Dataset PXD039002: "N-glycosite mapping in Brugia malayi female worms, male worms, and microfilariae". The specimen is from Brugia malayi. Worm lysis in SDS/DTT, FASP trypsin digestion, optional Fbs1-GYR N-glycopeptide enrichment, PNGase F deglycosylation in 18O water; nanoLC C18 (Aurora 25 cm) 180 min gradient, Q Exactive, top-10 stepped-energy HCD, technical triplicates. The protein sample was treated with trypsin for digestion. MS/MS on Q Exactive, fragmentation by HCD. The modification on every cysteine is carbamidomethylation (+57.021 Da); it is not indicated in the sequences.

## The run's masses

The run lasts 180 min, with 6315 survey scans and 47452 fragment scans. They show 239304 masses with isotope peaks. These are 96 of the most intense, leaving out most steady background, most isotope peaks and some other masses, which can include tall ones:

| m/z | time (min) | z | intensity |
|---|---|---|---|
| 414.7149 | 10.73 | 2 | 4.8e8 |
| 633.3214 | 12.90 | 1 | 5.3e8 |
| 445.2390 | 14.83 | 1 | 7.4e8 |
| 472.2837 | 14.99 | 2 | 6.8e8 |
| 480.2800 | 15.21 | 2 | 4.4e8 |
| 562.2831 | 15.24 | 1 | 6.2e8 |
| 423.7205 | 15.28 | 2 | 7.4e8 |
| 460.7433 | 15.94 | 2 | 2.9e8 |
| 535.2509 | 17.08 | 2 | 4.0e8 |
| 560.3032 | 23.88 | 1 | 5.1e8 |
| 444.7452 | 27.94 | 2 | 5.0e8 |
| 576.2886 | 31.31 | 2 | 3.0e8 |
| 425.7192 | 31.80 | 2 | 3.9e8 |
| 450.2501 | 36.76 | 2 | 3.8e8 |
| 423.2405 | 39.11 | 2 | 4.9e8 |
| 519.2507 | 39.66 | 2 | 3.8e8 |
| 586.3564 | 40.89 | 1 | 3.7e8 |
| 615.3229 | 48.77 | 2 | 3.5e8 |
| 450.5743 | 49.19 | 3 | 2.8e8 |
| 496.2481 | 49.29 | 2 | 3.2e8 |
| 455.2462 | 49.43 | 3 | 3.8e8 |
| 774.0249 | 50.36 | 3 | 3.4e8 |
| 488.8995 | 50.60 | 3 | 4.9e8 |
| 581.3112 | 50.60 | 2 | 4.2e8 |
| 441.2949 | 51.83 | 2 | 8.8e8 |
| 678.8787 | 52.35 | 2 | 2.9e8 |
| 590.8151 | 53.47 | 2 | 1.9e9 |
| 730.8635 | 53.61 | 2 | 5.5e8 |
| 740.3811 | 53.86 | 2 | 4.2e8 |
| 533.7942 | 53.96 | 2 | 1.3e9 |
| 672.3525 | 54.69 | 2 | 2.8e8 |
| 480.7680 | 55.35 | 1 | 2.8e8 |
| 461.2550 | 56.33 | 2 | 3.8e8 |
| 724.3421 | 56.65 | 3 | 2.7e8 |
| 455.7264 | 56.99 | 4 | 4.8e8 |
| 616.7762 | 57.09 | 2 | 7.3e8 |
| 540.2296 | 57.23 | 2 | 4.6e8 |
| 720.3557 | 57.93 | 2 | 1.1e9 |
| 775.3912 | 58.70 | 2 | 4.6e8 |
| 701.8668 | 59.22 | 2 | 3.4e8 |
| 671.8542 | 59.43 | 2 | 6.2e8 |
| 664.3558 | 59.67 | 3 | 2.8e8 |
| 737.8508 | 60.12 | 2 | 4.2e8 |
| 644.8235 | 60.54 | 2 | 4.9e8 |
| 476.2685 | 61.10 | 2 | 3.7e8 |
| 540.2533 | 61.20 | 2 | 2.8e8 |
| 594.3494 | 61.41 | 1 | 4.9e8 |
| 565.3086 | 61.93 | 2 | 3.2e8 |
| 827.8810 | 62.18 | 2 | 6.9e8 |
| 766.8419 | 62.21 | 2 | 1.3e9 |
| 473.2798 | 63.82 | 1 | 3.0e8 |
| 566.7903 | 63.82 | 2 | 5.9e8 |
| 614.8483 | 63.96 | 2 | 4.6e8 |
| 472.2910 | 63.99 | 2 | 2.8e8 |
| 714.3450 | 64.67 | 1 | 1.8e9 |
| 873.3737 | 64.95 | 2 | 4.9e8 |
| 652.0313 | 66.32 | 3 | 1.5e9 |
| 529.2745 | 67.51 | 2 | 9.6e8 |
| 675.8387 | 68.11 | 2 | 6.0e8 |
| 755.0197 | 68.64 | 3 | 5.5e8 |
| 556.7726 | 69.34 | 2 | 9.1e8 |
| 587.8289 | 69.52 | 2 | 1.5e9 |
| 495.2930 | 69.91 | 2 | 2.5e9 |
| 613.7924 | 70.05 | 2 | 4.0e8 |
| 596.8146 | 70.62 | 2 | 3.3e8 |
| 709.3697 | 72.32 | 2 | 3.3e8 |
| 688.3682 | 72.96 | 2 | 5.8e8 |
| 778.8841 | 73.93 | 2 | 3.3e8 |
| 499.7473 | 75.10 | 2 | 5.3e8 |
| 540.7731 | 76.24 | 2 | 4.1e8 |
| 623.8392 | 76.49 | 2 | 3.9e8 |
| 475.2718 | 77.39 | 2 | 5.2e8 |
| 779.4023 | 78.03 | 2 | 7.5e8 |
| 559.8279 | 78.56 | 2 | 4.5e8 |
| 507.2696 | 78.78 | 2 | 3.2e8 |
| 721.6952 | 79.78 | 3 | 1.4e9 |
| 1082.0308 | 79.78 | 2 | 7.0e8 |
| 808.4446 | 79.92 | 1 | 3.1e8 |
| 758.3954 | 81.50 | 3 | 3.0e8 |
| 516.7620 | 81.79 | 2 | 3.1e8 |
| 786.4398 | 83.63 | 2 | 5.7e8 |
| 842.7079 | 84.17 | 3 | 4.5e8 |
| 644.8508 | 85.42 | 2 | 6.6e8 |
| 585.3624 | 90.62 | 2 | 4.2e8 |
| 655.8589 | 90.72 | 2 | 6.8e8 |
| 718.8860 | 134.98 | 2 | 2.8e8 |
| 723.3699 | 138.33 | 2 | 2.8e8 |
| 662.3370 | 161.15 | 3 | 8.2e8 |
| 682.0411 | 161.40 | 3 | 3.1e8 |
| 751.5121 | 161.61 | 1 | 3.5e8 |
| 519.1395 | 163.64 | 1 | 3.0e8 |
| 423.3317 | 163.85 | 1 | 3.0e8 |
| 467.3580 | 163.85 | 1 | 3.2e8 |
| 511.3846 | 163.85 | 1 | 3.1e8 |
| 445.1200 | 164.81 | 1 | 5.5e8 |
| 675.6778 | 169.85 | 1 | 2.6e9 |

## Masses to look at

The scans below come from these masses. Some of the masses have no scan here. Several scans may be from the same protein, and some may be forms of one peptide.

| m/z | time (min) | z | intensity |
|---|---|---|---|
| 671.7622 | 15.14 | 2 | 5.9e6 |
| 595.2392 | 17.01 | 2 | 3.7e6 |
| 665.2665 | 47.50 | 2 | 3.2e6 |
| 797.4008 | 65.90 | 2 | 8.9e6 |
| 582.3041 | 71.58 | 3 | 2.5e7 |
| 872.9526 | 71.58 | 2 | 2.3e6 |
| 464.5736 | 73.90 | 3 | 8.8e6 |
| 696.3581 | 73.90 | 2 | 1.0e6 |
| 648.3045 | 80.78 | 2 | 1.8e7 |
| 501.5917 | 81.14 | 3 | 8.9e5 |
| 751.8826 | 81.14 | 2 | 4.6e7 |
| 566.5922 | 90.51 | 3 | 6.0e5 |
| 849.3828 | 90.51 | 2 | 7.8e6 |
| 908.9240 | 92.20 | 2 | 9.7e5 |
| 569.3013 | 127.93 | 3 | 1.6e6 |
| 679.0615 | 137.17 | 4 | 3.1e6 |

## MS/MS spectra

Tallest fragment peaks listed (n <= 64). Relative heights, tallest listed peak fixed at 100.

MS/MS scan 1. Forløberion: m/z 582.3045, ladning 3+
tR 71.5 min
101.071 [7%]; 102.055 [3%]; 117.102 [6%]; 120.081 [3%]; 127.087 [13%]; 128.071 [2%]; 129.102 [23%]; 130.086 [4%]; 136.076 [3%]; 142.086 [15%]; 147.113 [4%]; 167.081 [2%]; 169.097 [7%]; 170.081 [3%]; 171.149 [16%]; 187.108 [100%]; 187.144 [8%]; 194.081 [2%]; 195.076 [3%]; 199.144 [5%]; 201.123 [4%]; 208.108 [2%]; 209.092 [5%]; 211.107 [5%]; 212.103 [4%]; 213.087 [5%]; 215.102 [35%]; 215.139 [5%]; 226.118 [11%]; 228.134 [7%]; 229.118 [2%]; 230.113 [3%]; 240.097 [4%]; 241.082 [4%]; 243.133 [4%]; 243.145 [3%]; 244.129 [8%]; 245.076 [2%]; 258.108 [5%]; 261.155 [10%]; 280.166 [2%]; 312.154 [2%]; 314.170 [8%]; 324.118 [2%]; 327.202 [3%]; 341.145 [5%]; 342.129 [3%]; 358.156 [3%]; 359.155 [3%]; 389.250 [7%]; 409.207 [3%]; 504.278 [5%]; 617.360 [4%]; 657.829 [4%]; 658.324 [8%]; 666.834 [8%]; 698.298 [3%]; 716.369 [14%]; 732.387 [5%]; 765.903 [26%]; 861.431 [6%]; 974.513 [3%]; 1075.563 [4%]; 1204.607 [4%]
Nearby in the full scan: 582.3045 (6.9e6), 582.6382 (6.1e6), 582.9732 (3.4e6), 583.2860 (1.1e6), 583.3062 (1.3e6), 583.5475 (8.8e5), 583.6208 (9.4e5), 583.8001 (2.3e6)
Assignments: 147.113 y1 +K; 261.155 y2 +N; 389.250 y3 +K; 504.278 y4 +D; 617.360 y5 +I; 732.387 y6 +D; 861.431 y7 +E; 974.513 y8 +L; 1075.563 y9 +T; 1204.607 y10 +E; 666.834 y11++ +Q; 716.369 y12++ +V; 765.903 y13++ +V; 215.102 b2 +DV; 314.170 b3 +V; 129.102 y1-H2O; 130.086 y1-NH3; 243.145 y2-H2O; 244.129 y2-NH3; 657.829 y11-H2O++; 658.324 y11-NH3++; 187.108 a2; 171.149 int VV-CO; 187.144 int TL-CO; 199.144 int VV; 201.123 int DI-CO; 215.139 int TL; 228.134 int VQ; 229.118 int DI; 230.113 int QE-CO; 240.097 int QE-H2O; 243.133 int LE; 245.076 int ED; 258.108 int QE; 327.202 int VVQ; 341.145 int QET-H2O; 359.155 int QET; 101.071 imm Q; 102.055 imm E
Candidate: DVVVQETLEDIDKNK
Estimated confidence: 0.99
Lower-ranked matches: none in contention
Protein: Reticulocalbin-3 (Bma-calu-1, A0A4E9ETW3)

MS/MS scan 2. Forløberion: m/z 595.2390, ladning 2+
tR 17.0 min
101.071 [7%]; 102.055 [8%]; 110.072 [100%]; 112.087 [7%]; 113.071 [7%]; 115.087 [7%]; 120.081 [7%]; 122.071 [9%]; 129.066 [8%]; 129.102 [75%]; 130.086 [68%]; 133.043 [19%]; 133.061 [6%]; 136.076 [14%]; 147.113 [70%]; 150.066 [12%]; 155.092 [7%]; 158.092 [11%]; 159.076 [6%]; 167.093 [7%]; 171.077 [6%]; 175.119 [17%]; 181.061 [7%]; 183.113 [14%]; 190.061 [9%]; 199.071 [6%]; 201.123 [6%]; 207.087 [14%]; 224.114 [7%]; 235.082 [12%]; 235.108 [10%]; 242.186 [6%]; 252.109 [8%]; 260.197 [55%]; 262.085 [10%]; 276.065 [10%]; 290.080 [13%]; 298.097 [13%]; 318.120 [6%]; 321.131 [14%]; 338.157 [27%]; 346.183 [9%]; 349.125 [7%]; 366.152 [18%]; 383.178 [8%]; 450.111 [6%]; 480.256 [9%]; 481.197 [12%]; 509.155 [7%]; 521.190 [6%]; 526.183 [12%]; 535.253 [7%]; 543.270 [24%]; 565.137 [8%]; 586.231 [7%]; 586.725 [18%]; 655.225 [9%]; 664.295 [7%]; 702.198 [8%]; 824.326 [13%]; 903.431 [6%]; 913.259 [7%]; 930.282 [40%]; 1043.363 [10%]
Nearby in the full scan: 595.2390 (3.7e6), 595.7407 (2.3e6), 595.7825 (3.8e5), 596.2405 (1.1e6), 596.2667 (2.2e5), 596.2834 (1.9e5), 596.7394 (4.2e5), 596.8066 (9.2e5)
Assignments: 147.113 y1 +K; 260.197 y2 +L; 535.253 y4 +CD; 664.295 y5 +E; 824.326 y6 +C; 481.197 y7++ +H; 366.152 b4; 526.183 b5 +C; 655.225 b6 +E; 930.282 b8 +CD; 1043.363 b9 +L; 129.102 y1-H2O; 130.086 y1-NH3; 242.186 y2-H2O; 349.125 b4-NH3; 509.155 b5-NH3; 913.259 b8-NH3; 338.157 a4; 586.231 p-H2O++; 586.725 p-NH3++; 224.114 int NH-CO; 252.109 int NH; 262.085 int CE-CO; 276.065 int CD; 290.080 int CE; 298.097 int HC; 450.111 int CEC; 565.137 int CECD; 102.055 imm E; 110.072 imm H; 133.043 imm C(cam)
Candidate: GGNHCECDLK
Estimated confidence: 0.99
Lower-ranked matches: none in contention
Protein: EGF-like domain containing protein (Bm1972, A0A4E9EYU9)

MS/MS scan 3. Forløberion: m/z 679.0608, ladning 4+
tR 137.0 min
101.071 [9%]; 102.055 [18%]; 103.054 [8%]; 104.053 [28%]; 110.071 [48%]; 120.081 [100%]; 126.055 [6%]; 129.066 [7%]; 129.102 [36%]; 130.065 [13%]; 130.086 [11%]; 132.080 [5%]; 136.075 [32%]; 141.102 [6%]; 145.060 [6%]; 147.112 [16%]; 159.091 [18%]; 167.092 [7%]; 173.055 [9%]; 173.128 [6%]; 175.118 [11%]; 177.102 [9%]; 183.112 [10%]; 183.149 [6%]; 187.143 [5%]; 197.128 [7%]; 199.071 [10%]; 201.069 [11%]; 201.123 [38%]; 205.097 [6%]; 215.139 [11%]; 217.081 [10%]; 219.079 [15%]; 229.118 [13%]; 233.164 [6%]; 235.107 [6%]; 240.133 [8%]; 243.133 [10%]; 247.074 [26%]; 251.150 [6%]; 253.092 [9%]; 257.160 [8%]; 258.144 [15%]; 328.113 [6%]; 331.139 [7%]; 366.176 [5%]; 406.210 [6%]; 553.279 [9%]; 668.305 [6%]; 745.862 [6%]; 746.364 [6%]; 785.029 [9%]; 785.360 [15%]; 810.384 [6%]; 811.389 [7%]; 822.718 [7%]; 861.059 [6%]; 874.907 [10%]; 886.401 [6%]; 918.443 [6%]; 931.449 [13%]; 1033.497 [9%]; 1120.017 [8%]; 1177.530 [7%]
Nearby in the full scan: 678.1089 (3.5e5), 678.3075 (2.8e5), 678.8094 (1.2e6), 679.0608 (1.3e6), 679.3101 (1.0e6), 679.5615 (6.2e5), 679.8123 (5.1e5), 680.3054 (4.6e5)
Assignments: 147.112 y1 +K; 406.210 y3 +MQ; 553.279 y4 +F; 668.305 y5 +D; 918.443 y7 +HI; 745.862 y12++; 810.384 y13++ +E; 874.907 y14++ +E; 931.449 y15++ +L; 785.029 y20+++; 822.718 y21+++ +I; 861.059 y22+++ +D; 247.074 b2 +MD; 129.102 y1-H2O; 130.086 y1-NH3; 257.160 y2-H2O; 258.144 y2-NH3; 219.079 a2; 145.060 int DG-CO; 173.055 int DG; 177.102 int GF-CO; 199.071 int ES-H2O; 201.123 int DI-CO; 205.097 int GF; 215.139 int LE-CO; 217.081 int ES; 229.118 int DI; 243.133 int LE; 251.150 int HI; 253.092 int DH; 366.176 int DHI; 101.071 imm Q; 102.055 imm E; 104.053 imm M; 110.071 imm H; 120.081 imm F; 746.364 y12++ iso1; 785.360 y20+++ iso1
Candidate: MDIDGDGFLEESELKDHIDFMQK via the M+1 peak
Estimated confidence: 0.99
Lower-ranked matches: none in contention
Protein: Reticulocalbin-3 (Bma-calu-1, A0A4E9ETW3)

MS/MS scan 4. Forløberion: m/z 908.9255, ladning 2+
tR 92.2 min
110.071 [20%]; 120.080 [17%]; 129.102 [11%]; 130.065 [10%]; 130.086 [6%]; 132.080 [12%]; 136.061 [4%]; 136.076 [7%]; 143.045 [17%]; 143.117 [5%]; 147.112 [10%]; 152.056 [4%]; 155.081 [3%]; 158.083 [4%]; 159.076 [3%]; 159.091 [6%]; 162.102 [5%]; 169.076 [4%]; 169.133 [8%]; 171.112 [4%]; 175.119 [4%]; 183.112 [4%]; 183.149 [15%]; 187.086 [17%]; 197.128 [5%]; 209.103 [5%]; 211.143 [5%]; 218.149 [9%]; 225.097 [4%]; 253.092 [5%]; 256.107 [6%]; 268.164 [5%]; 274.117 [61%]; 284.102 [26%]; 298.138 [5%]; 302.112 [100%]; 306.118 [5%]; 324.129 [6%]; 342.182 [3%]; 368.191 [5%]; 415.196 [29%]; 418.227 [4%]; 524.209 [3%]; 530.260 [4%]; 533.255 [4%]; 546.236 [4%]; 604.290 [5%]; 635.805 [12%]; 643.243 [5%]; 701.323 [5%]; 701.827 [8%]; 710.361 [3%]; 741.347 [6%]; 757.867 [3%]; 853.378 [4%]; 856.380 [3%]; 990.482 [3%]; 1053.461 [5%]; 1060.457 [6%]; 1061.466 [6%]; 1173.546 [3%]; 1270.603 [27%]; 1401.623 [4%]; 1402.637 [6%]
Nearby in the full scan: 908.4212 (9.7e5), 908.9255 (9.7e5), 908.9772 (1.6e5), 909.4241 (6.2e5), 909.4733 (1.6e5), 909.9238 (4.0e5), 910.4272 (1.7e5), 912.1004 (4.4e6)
Assignments: 147.112 y1 +K; 218.149 y2 +A; 418.227 y4 +AE; 533.255 y5 +D; 604.290 y6 +A; 741.347 y7 +H; 856.380 y8 +D; 1060.457 y10 +GF; 1173.546 y11 +I; 1270.603 y12 +P; 635.805 y12++; 701.323 y13++ +M; 757.867 y14++ +I; 302.112 b2 +DW; 415.196 b3 +I; 546.236 b4 +M; 129.102 y1-H2O; 130.086 y1-NH3; 284.102 b2-H2O; 274.117 a2; 143.117 int IG-CO; 171.112 int IG; 183.149 int PI-CO; 209.103 int HA; 211.143 int PI; 225.097 int DH-CO; 253.092 int DH; 268.164 int PIG; 324.129 int DHA; 342.182 int IMP; 530.260 int PIGFD; 110.071 imm H; 120.080 imm F; 159.091 imm W; 701.827 y13++ iso1; 1061.466 y10 iso1
Candidate: DWIMPIGFDHADAEAK via the M+1 peak
Estimated confidence: 0.99
Lower-ranked matches: none in contention
Protein: Reticulocalbin-3 (Bma-calu-1, A0A4E9ETW3)

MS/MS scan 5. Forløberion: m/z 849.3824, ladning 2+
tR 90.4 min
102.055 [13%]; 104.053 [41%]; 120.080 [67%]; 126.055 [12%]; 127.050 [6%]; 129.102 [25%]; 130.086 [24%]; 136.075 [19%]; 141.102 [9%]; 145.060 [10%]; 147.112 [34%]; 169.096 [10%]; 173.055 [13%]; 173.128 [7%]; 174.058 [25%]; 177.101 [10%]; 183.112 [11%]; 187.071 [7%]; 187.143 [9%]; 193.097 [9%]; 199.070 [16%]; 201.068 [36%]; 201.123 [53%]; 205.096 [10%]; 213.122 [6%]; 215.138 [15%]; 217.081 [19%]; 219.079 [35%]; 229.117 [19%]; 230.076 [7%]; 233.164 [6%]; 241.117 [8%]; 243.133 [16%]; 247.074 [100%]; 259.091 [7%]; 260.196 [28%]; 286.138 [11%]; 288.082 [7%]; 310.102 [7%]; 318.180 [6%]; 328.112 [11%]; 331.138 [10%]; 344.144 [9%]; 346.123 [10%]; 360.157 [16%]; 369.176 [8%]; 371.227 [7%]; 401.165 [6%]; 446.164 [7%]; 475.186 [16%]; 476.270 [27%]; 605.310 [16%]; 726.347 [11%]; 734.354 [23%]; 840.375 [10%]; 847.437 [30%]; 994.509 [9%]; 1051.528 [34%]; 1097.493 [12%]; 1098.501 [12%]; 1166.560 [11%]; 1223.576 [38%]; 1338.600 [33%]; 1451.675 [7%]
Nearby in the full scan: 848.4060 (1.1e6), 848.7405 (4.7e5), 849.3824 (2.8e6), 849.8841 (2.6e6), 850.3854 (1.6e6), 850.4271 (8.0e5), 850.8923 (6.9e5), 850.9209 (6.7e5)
Assignments: 147.112 y1 +K; 260.196 y2 +L; 476.270 y4 +SE; 605.310 y5 +E; 734.354 y6 +E; 847.437 y7 +L; 994.509 y8 +F; 1051.528 y9 +G; 1166.560 y10 +D; 1223.576 y11 +G; 1338.600 y12 +D; 1451.675 y13 +I; 726.347 y13++; 247.074 b2 +MD; 360.157 b3 +I; 475.186 b4 +D; 129.102 y1-H2O; 130.086 y1-NH3; 371.227 y3-H2O; 219.079 a2; 840.375 p-H2O++; 145.060 int DG-CO; 173.055 int DG; 177.101 int GF-CO; 199.070 int ES-H2O; 201.123 int DI-CO; 205.096 int GF; 215.138 int LE-CO; 217.081 int ES; 229.117 int DI; 230.076 int GDG; 243.133 int LE; 259.091 int EE; 286.138 int IDG; 288.082 int DGD; 318.180 int GFL; 328.112 int EES-H2O; 344.144 int DID; 346.123 int EES; 401.165 int DIDG; 102.055 imm E; 104.053 imm M; 120.080 imm F
Candidate: MDIDGDGFLEESELK
Estimated confidence: 0.99
Lower-ranked matches: none in contention
Protein: Reticulocalbin-3 (Bma-calu-1, A0A4E9ETW3)

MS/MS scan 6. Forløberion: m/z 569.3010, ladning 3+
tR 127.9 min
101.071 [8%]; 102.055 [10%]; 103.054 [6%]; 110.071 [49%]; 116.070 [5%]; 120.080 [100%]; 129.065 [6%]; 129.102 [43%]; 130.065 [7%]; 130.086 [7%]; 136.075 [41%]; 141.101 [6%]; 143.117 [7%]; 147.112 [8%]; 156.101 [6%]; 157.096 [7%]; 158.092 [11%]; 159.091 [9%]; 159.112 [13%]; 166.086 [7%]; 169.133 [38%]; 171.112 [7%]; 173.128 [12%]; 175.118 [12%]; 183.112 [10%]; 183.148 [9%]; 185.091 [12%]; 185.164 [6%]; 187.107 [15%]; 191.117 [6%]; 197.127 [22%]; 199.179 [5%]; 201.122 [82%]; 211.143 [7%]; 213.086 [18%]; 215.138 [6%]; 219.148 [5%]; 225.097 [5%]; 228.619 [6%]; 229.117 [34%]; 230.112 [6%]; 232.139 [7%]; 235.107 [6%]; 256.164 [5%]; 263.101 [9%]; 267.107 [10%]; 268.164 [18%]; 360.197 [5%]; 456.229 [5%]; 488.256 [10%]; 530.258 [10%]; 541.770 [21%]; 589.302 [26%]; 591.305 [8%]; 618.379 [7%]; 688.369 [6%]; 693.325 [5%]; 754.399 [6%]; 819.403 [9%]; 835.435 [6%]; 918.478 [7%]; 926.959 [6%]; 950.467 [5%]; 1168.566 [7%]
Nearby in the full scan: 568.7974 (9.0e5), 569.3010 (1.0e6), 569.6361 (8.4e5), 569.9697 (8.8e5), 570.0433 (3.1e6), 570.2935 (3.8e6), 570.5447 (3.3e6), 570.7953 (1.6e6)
Assignments: 175.118 y1 +R; 232.139 y2 +G; 360.197 y3 +Q; 488.256 y4 +Q; 589.302 y5 +T; 688.369 y6 +V; 835.435 y7 +F; 950.467 y8 +D; 1168.566 y10 +AF; 229.117 b2 +DI; 158.092 y1-NH3; 201.122 a2; 268.164 int PVA; 530.258 int PVAFD; 101.071 imm Q; 120.080 imm F
Candidate: DIIPVAFDFVTQQGR
Estimated confidence: 0.99
Lower-ranked matches: none in contention
Protein: Bm13802 (bma-ltah-1.2, A0A0H5S576)

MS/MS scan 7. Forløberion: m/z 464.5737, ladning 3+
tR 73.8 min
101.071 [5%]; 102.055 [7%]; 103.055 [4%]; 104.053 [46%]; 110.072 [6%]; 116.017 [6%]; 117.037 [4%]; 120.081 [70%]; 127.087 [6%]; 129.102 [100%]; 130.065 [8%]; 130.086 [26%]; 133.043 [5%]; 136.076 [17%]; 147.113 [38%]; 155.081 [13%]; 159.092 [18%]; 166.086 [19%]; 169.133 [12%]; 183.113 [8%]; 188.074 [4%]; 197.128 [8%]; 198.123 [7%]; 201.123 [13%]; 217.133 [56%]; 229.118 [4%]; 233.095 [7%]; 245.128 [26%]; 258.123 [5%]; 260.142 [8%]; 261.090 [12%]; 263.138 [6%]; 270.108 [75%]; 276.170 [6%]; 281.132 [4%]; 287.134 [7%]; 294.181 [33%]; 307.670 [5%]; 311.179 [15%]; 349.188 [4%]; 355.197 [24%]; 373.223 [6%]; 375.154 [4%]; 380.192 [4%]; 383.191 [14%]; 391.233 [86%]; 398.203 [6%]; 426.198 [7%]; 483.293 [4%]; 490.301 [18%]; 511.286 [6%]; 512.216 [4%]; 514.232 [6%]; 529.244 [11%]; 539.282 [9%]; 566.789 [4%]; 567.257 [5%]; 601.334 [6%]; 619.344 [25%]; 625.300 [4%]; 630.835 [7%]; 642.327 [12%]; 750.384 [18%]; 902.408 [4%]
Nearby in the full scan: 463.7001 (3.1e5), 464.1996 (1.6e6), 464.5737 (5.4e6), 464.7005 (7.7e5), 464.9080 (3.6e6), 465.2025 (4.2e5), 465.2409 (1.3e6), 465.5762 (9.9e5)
Assignments: 147.113 y1 +K; 294.181 y2 +F; 391.233 y3 +P; 490.301 y4 +V; 619.344 y5 +E; 750.384 y6 +M; 566.789 y10++; 630.835 y11++ +K; 260.142 b2 +MK; 529.244 b5 +PGD; 642.327 b6 +I; 902.408 b8 +ME; 129.102 y1-H2O; 130.086 y1-NH3; 276.170 y2-H2O; 373.223 y3-H2O; 601.334 y5-H2O; 512.216 b5-NH3; 625.300 b6-NH3; 127.087 int PG-CO; 155.081 int PG; 169.133 int VP-CO; 197.128 int VP; 201.123 int DI-CO; 217.133 int PF-CO; 229.118 int DI; 233.095 int ME-CO; 245.128 int PF; 261.090 int ME; 270.108 int PGD; 383.191 int PGDI; 398.203 int KPGD; 514.232 int PGDIM; 102.055 imm E; 104.053 imm M; 120.081 imm F
Candidate: MKPGDIMEVPFK
Estimated confidence: 0.99
Lower-ranked matches: none in contention
Protein: EGF-like domain containing protein (Bm1972, A0A4E9EYU9)

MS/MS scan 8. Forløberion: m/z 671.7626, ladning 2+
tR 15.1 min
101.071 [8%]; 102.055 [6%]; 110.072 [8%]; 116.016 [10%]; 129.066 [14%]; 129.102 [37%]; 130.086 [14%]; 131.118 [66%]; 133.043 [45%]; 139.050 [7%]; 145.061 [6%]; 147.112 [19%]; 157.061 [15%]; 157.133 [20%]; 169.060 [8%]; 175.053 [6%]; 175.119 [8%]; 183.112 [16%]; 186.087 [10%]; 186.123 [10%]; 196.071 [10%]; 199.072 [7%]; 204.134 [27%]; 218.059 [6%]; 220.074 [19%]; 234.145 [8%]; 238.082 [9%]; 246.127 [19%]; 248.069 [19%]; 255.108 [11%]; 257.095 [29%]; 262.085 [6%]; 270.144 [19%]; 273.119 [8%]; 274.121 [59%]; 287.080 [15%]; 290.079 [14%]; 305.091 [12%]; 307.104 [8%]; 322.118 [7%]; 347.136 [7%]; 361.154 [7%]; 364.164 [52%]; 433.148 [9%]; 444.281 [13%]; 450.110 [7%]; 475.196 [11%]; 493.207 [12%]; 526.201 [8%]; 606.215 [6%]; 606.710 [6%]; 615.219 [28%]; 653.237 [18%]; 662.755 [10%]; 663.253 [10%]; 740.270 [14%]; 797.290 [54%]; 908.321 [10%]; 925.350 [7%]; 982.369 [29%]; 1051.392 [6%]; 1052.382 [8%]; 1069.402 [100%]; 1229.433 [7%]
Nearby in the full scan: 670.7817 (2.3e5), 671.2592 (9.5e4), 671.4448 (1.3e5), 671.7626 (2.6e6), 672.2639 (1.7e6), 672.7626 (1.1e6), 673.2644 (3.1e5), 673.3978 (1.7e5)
Assignments: 147.112 y1 +K; 204.134 y2 +G; 364.164 y3 +C; 493.207 y4 +E; 653.237 y5 +C; 740.270 y6 +S; 797.290 y7 +G; 925.350 y8 +Q; 982.369 y9 +G; 1069.402 y10 +S; 1229.433 y11 +C; 615.219 y11++; 274.121 b2 +IC; 361.154 b3 +S; 129.102 y1-H2O; 130.086 y1-NH3; 186.123 y2-H2O; 347.136 y3-NH3; 475.196 y4-H2O; 908.321 y8-NH3; 1051.392 y10-H2O; 1052.382 y10-NH3; 526.201 y10-H2O++; 606.215 y11-H2O++; 606.710 y11-NH3++; 246.127 a2; 662.755 p-H2O++; 663.253 p-NH3++; 145.061 int SG; 186.087 int GQ; 218.059 int CG; 220.074 int CS-CO; 248.069 int CS; 255.108 int SGQ-H2O; 262.085 int CE-CO; 273.119 int SGQ; 287.080 int CSG-H2O; 290.079 int CE; 305.091 int CSG; 433.148 int CSGQ; 450.110 int CEC; 101.071 imm Q; 102.055 imm E; 133.043 imm C(cam)
Candidate: ICSGQGSCECGK
Estimated confidence: 0.99
Lower-ranked matches: none in contention
Protein: EGF-like domain containing protein (Bm1972, A0A4E9EYU9)

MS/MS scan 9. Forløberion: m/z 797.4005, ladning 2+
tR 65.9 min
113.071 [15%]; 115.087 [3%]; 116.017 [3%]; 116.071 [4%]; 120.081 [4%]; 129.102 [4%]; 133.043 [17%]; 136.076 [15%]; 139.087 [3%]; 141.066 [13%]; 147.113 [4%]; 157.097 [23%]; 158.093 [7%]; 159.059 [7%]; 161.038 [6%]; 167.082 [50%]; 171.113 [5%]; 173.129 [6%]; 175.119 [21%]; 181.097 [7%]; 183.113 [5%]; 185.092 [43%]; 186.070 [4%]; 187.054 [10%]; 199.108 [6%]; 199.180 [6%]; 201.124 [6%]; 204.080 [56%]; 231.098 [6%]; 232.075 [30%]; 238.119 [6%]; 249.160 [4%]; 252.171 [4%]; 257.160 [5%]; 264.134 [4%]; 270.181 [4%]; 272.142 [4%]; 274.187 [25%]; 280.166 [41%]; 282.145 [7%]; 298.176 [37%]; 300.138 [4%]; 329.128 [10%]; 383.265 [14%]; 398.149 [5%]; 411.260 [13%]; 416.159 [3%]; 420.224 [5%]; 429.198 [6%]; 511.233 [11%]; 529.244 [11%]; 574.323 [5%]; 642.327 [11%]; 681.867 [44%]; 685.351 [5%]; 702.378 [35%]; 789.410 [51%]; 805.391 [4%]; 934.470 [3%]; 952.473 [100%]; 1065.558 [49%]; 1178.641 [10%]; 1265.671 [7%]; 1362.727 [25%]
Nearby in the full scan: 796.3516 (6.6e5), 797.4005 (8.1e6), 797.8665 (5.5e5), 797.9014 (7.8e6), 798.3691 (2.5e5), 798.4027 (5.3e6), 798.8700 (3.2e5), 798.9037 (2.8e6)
Assignments: 175.119 y1 +R; 274.187 y2 +V; 702.378 y6; 789.410 y7 +S; 952.473 y8 +Y; 1065.558 y9 +I; 1178.641 y10 +L; 1265.671 y11 +S; 1362.727 y12 +P; 681.867 y12++; 232.075 b2 +CA; 329.128 b3 +P; 416.159 b4 +S; 529.244 b5 +L; 642.327 b6 +I; 805.391 b7 +Y; 158.093 y1-NH3; 257.160 y2-NH3; 685.351 y6-NH3; 934.470 y8-H2O; 398.149 b4-H2O; 511.233 b5-H2O; 133.043 a1; 204.080 a2; 157.097 int PS-CO; 167.082 int PS-H2O; 171.113 int PT-CO; 173.129 int SL-CO; 181.097 int PT-H2O; 183.113 int SL-H2O; 185.092 int PS; 199.108 int PT; 201.124 int SL; 231.098 int TE; 280.166 int PSL-H2O; 298.176 int PSL; 411.260 int PSLI; 429.198 int PTTE; 574.323 int PSLIY; 136.076 imm Y
Candidate: CAPSLIYSPTTEVR
Estimated confidence: 0.99
Lower-ranked matches: none in contention
Protein: EGF-like domain containing protein (Bm1972, A0A4E9EYU9)

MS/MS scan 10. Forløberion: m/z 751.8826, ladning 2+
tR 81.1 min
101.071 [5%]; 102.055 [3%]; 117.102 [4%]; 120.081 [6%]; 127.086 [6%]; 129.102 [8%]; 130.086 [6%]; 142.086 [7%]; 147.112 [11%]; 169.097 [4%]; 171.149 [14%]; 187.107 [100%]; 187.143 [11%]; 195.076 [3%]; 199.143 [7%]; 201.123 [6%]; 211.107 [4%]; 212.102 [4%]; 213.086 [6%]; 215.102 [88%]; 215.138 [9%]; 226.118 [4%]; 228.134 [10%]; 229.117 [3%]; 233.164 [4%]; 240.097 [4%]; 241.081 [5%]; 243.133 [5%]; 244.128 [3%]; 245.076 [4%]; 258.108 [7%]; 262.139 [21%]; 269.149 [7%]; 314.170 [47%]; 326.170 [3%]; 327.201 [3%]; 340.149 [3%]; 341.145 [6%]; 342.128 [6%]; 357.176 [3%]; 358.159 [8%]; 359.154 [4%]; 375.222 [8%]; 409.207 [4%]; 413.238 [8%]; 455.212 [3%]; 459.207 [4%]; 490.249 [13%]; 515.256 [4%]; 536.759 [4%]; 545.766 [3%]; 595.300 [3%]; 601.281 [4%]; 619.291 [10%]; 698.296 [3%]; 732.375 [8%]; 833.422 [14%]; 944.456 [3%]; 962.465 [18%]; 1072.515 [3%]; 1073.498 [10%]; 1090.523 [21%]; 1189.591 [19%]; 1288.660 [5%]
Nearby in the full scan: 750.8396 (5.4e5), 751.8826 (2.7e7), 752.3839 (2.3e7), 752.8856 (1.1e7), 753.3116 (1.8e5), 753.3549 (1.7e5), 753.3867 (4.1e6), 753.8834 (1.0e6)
Relative to scan 1, the neutral mass is about 242.14 Da lighter. Recurring here: that scan's b2, b3 and y1. Moved by the same mass: that scan's y4 to 262.139 (y2 here), y5 to 375.222 (y3 here), y6 to 490.249 (y4 here), y7 to 619.291 (y5 here), y8 to 732.375 (y6 here).
Assignments: 147.112 y1 +K; 262.139 y2 +D; 375.222 y3 +I; 490.249 y4 +D; 619.291 y5 +E; 732.375 y6 +L; 833.422 y7 +T; 962.465 y8 +E; 1090.523 y9 +Q; 545.766 y9++; 1189.591 y10 +V; 595.300 y10++; 1288.660 y11 +V; 215.102 b2 +DV; 314.170 b3 +V; 413.238 b4 +V; 129.102 y1-H2O; 130.086 y1-NH3; 244.128 y2-H2O; 601.281 y5-H2O; 944.456 y8-H2O; 1072.515 y9-H2O; 1073.498 y9-NH3; 536.759 y9-H2O++; 187.107 a2; 171.149 int VV-CO; 187.143 int TL-CO; 199.143 int VV; 201.123 int DI-CO; 215.138 int TL; 228.134 int VQ; 229.117 int DI; 240.097 int QE-H2O; 243.133 int LE; 245.076 int ED; 258.108 int QE; 327.201 int VVQ; 340.149 int LED-H2O; 341.145 int QET-H2O; 357.176 int VQE; 358.159 int LED; 359.154 int QET; 459.207 int TLED; 101.071 imm Q; 102.055 imm E
Candidate: DVVVQETLEDIDK
Estimated confidence: 0.99
Lower-ranked matches: none in contention
Protein: Reticulocalbin-3 (Bma-calu-1, A0A4E9ETW3)

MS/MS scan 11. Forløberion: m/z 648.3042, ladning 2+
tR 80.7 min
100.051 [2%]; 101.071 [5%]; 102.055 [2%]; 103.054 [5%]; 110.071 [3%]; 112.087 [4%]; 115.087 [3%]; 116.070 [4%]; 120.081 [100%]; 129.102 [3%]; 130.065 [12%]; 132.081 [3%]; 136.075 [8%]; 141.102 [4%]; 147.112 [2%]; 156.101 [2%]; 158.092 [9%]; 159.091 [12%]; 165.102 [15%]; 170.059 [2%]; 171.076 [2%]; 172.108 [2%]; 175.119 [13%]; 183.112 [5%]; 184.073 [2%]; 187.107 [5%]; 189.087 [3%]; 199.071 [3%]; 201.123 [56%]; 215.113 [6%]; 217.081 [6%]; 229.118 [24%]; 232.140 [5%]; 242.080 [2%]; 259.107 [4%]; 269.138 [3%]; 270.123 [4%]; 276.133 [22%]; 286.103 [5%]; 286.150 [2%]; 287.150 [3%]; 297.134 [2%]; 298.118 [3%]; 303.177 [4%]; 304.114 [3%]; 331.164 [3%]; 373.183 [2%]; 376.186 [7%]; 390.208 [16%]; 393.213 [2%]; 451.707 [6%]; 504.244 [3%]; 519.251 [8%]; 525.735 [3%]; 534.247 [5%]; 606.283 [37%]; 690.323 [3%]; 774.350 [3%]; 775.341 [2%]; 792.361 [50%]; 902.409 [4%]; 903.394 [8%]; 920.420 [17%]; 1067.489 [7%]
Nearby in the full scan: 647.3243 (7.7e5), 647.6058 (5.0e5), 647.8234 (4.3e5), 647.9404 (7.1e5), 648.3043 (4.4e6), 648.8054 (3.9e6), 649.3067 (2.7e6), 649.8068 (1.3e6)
Assignments: 175.119 y1 +R; 232.140 y2 +G; 303.177 y3 +A; 390.208 y4 +S; 519.251 y5 +E; 606.283 y6 +S; 792.361 y7 +W; 920.420 y8 +Q; 1067.489 y9 +F; 534.247 y9++; 229.118 b2 +DL; 376.186 b3 +F; 504.244 b4 +Q; 690.323 b5 +W; 158.092 y1-NH3; 215.113 y2-NH3; 286.150 y3-NH3; 373.183 y4-NH3; 774.350 y7-H2O; 775.341 y7-NH3; 902.409 y8-H2O; 903.394 y8-NH3; 451.707 y8-H2O++; 525.735 y9-NH3++; 201.123 a2; 189.087 int SE-CO; 199.071 int SE-H2O; 217.081 int SE; 276.133 int FQ; 286.103 int SES-H2O; 304.114 int SES; 101.071 imm Q; 102.055 imm E; 112.087 imm R-NH3; 120.081 imm F; 159.091 imm W
Candidate: DLFQWSESAGR
Estimated confidence: 0.99
Lower-ranked matches: none in contention
Protein: Bm13802 (bma-ltah-1.2, A0A0H5S576)

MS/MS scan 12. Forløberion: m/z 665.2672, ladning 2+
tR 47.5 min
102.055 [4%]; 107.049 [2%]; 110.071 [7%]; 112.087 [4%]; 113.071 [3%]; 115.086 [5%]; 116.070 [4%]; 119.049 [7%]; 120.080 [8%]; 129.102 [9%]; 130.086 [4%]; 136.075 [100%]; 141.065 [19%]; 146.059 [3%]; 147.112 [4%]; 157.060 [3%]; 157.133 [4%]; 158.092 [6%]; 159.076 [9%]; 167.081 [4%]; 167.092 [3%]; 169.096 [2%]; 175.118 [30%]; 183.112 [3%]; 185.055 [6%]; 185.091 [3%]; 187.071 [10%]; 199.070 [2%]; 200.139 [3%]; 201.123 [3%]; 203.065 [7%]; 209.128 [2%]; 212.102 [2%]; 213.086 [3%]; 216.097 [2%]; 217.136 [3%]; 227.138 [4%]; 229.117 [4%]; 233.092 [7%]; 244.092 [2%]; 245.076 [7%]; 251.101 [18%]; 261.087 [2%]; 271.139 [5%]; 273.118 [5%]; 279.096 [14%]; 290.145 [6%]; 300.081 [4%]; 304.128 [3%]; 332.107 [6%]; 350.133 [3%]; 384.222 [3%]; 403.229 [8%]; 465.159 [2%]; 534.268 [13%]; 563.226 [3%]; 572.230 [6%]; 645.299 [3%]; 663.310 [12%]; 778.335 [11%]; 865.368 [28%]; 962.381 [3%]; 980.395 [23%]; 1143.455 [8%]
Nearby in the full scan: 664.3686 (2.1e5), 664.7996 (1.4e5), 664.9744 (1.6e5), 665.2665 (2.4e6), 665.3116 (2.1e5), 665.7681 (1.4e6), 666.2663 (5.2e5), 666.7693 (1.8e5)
Assignments: 175.118 y1 +R; 290.145 y2 +D; 403.229 y3 +L; 534.268 y4 +M; 663.310 y5 +E; 778.335 y6 +D; 865.368 y7 +S; 980.395 y8 +D; 1143.455 y9 +Y; 572.230 y9++; 187.071 b2 +AD; 350.133 b3 +Y; 465.159 b4 +D; 158.092 y1-NH3; 273.118 y2-NH3; 645.299 y5-H2O; 962.381 y8-H2O; 563.226 y9-H2O++; 159.076 a2; 185.055 int DS-H2O; 201.123 int LD-CO; 203.065 int DS; 229.117 int LD; 245.076 int DE; 251.101 int DY-CO; 261.087 int EM; 279.096 int DY; 332.107 int SDE; 102.055 imm E; 112.087 imm R-NH3; 136.075 imm Y
Candidate: ADYDSDEMLDR
Estimated confidence: 0.99
Lower-ranked matches: none in contention
Protein: Reticulocalbin-3 (Bma-calu-1, A0A4E9ETW3)

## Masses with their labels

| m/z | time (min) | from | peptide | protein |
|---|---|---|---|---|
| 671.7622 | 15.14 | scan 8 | ICSGQGSCECGK | EGF-like domain containing protein (A0A4E9EYU9) |
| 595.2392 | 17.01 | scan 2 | GGNHCECDLK | EGF-like domain containing protein (A0A4E9EYU9) |
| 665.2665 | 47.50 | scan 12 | ADYDSDEMLDR | Bma-calu-1 |
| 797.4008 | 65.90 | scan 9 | CAPSLIYSPTTEVR | EGF-like domain containing protein (A0A4E9EYU9) |
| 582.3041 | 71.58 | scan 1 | DVVVQETLEDIDKNK | Bma-calu-1 |
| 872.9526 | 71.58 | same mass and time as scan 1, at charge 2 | DVVVQETLEDIDKNK | Bma-calu-1 |
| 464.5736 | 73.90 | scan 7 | MKPGDIMEVPFK | EGF-like domain containing protein (A0A4E9EYU9) |
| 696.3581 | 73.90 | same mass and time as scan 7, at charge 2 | MKPGDIMEVPFK | EGF-like domain containing protein (A0A4E9EYU9) |
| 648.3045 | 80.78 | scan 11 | DLFQWSESAGR | bma-ltah-1.2 |
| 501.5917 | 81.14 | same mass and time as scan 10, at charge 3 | DVVVQETLEDIDK | Bma-calu-1 |
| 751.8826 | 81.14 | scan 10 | DVVVQETLEDIDK | Bma-calu-1 |
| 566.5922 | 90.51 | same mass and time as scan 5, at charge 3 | MDIDGDGFLEESELK | Bma-calu-1 |
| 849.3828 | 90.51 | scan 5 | MDIDGDGFLEESELK | Bma-calu-1 |
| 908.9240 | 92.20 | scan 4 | DWIMPIGFDHADAEAK via the M+1 peak | Bma-calu-1 |
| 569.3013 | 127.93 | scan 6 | DIIPVAFDFVTQQGR | bma-ltah-1.2 |
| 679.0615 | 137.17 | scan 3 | MDIDGDGFLEESELKDHIDFMQK via the M+1 peak | Bma-calu-1 |

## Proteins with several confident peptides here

- Scans 1, 3, 4, 5, 10 and 12: 6 peptides of Reticulocalbin-3 (Bma-calu-1, A0A4E9ETW3). These scans cover residues 66-88, 149-159, 176-190 and 246-261 of its 307 residues.
- Scans 2, 7, 8 and 9: 4 peptides of EGF-like domain containing protein (Bm1972, A0A4E9EYU9). These scans cover residues 70-83, 114-125, 250-259 and 357-368 of its 516 residues.
- Scans 6 and 11: 2 peptides of Bm13802 (bma-ltah-1.2, A0A0H5S576). These scans cover residues 544-558 and 579-589 of its 615 residues.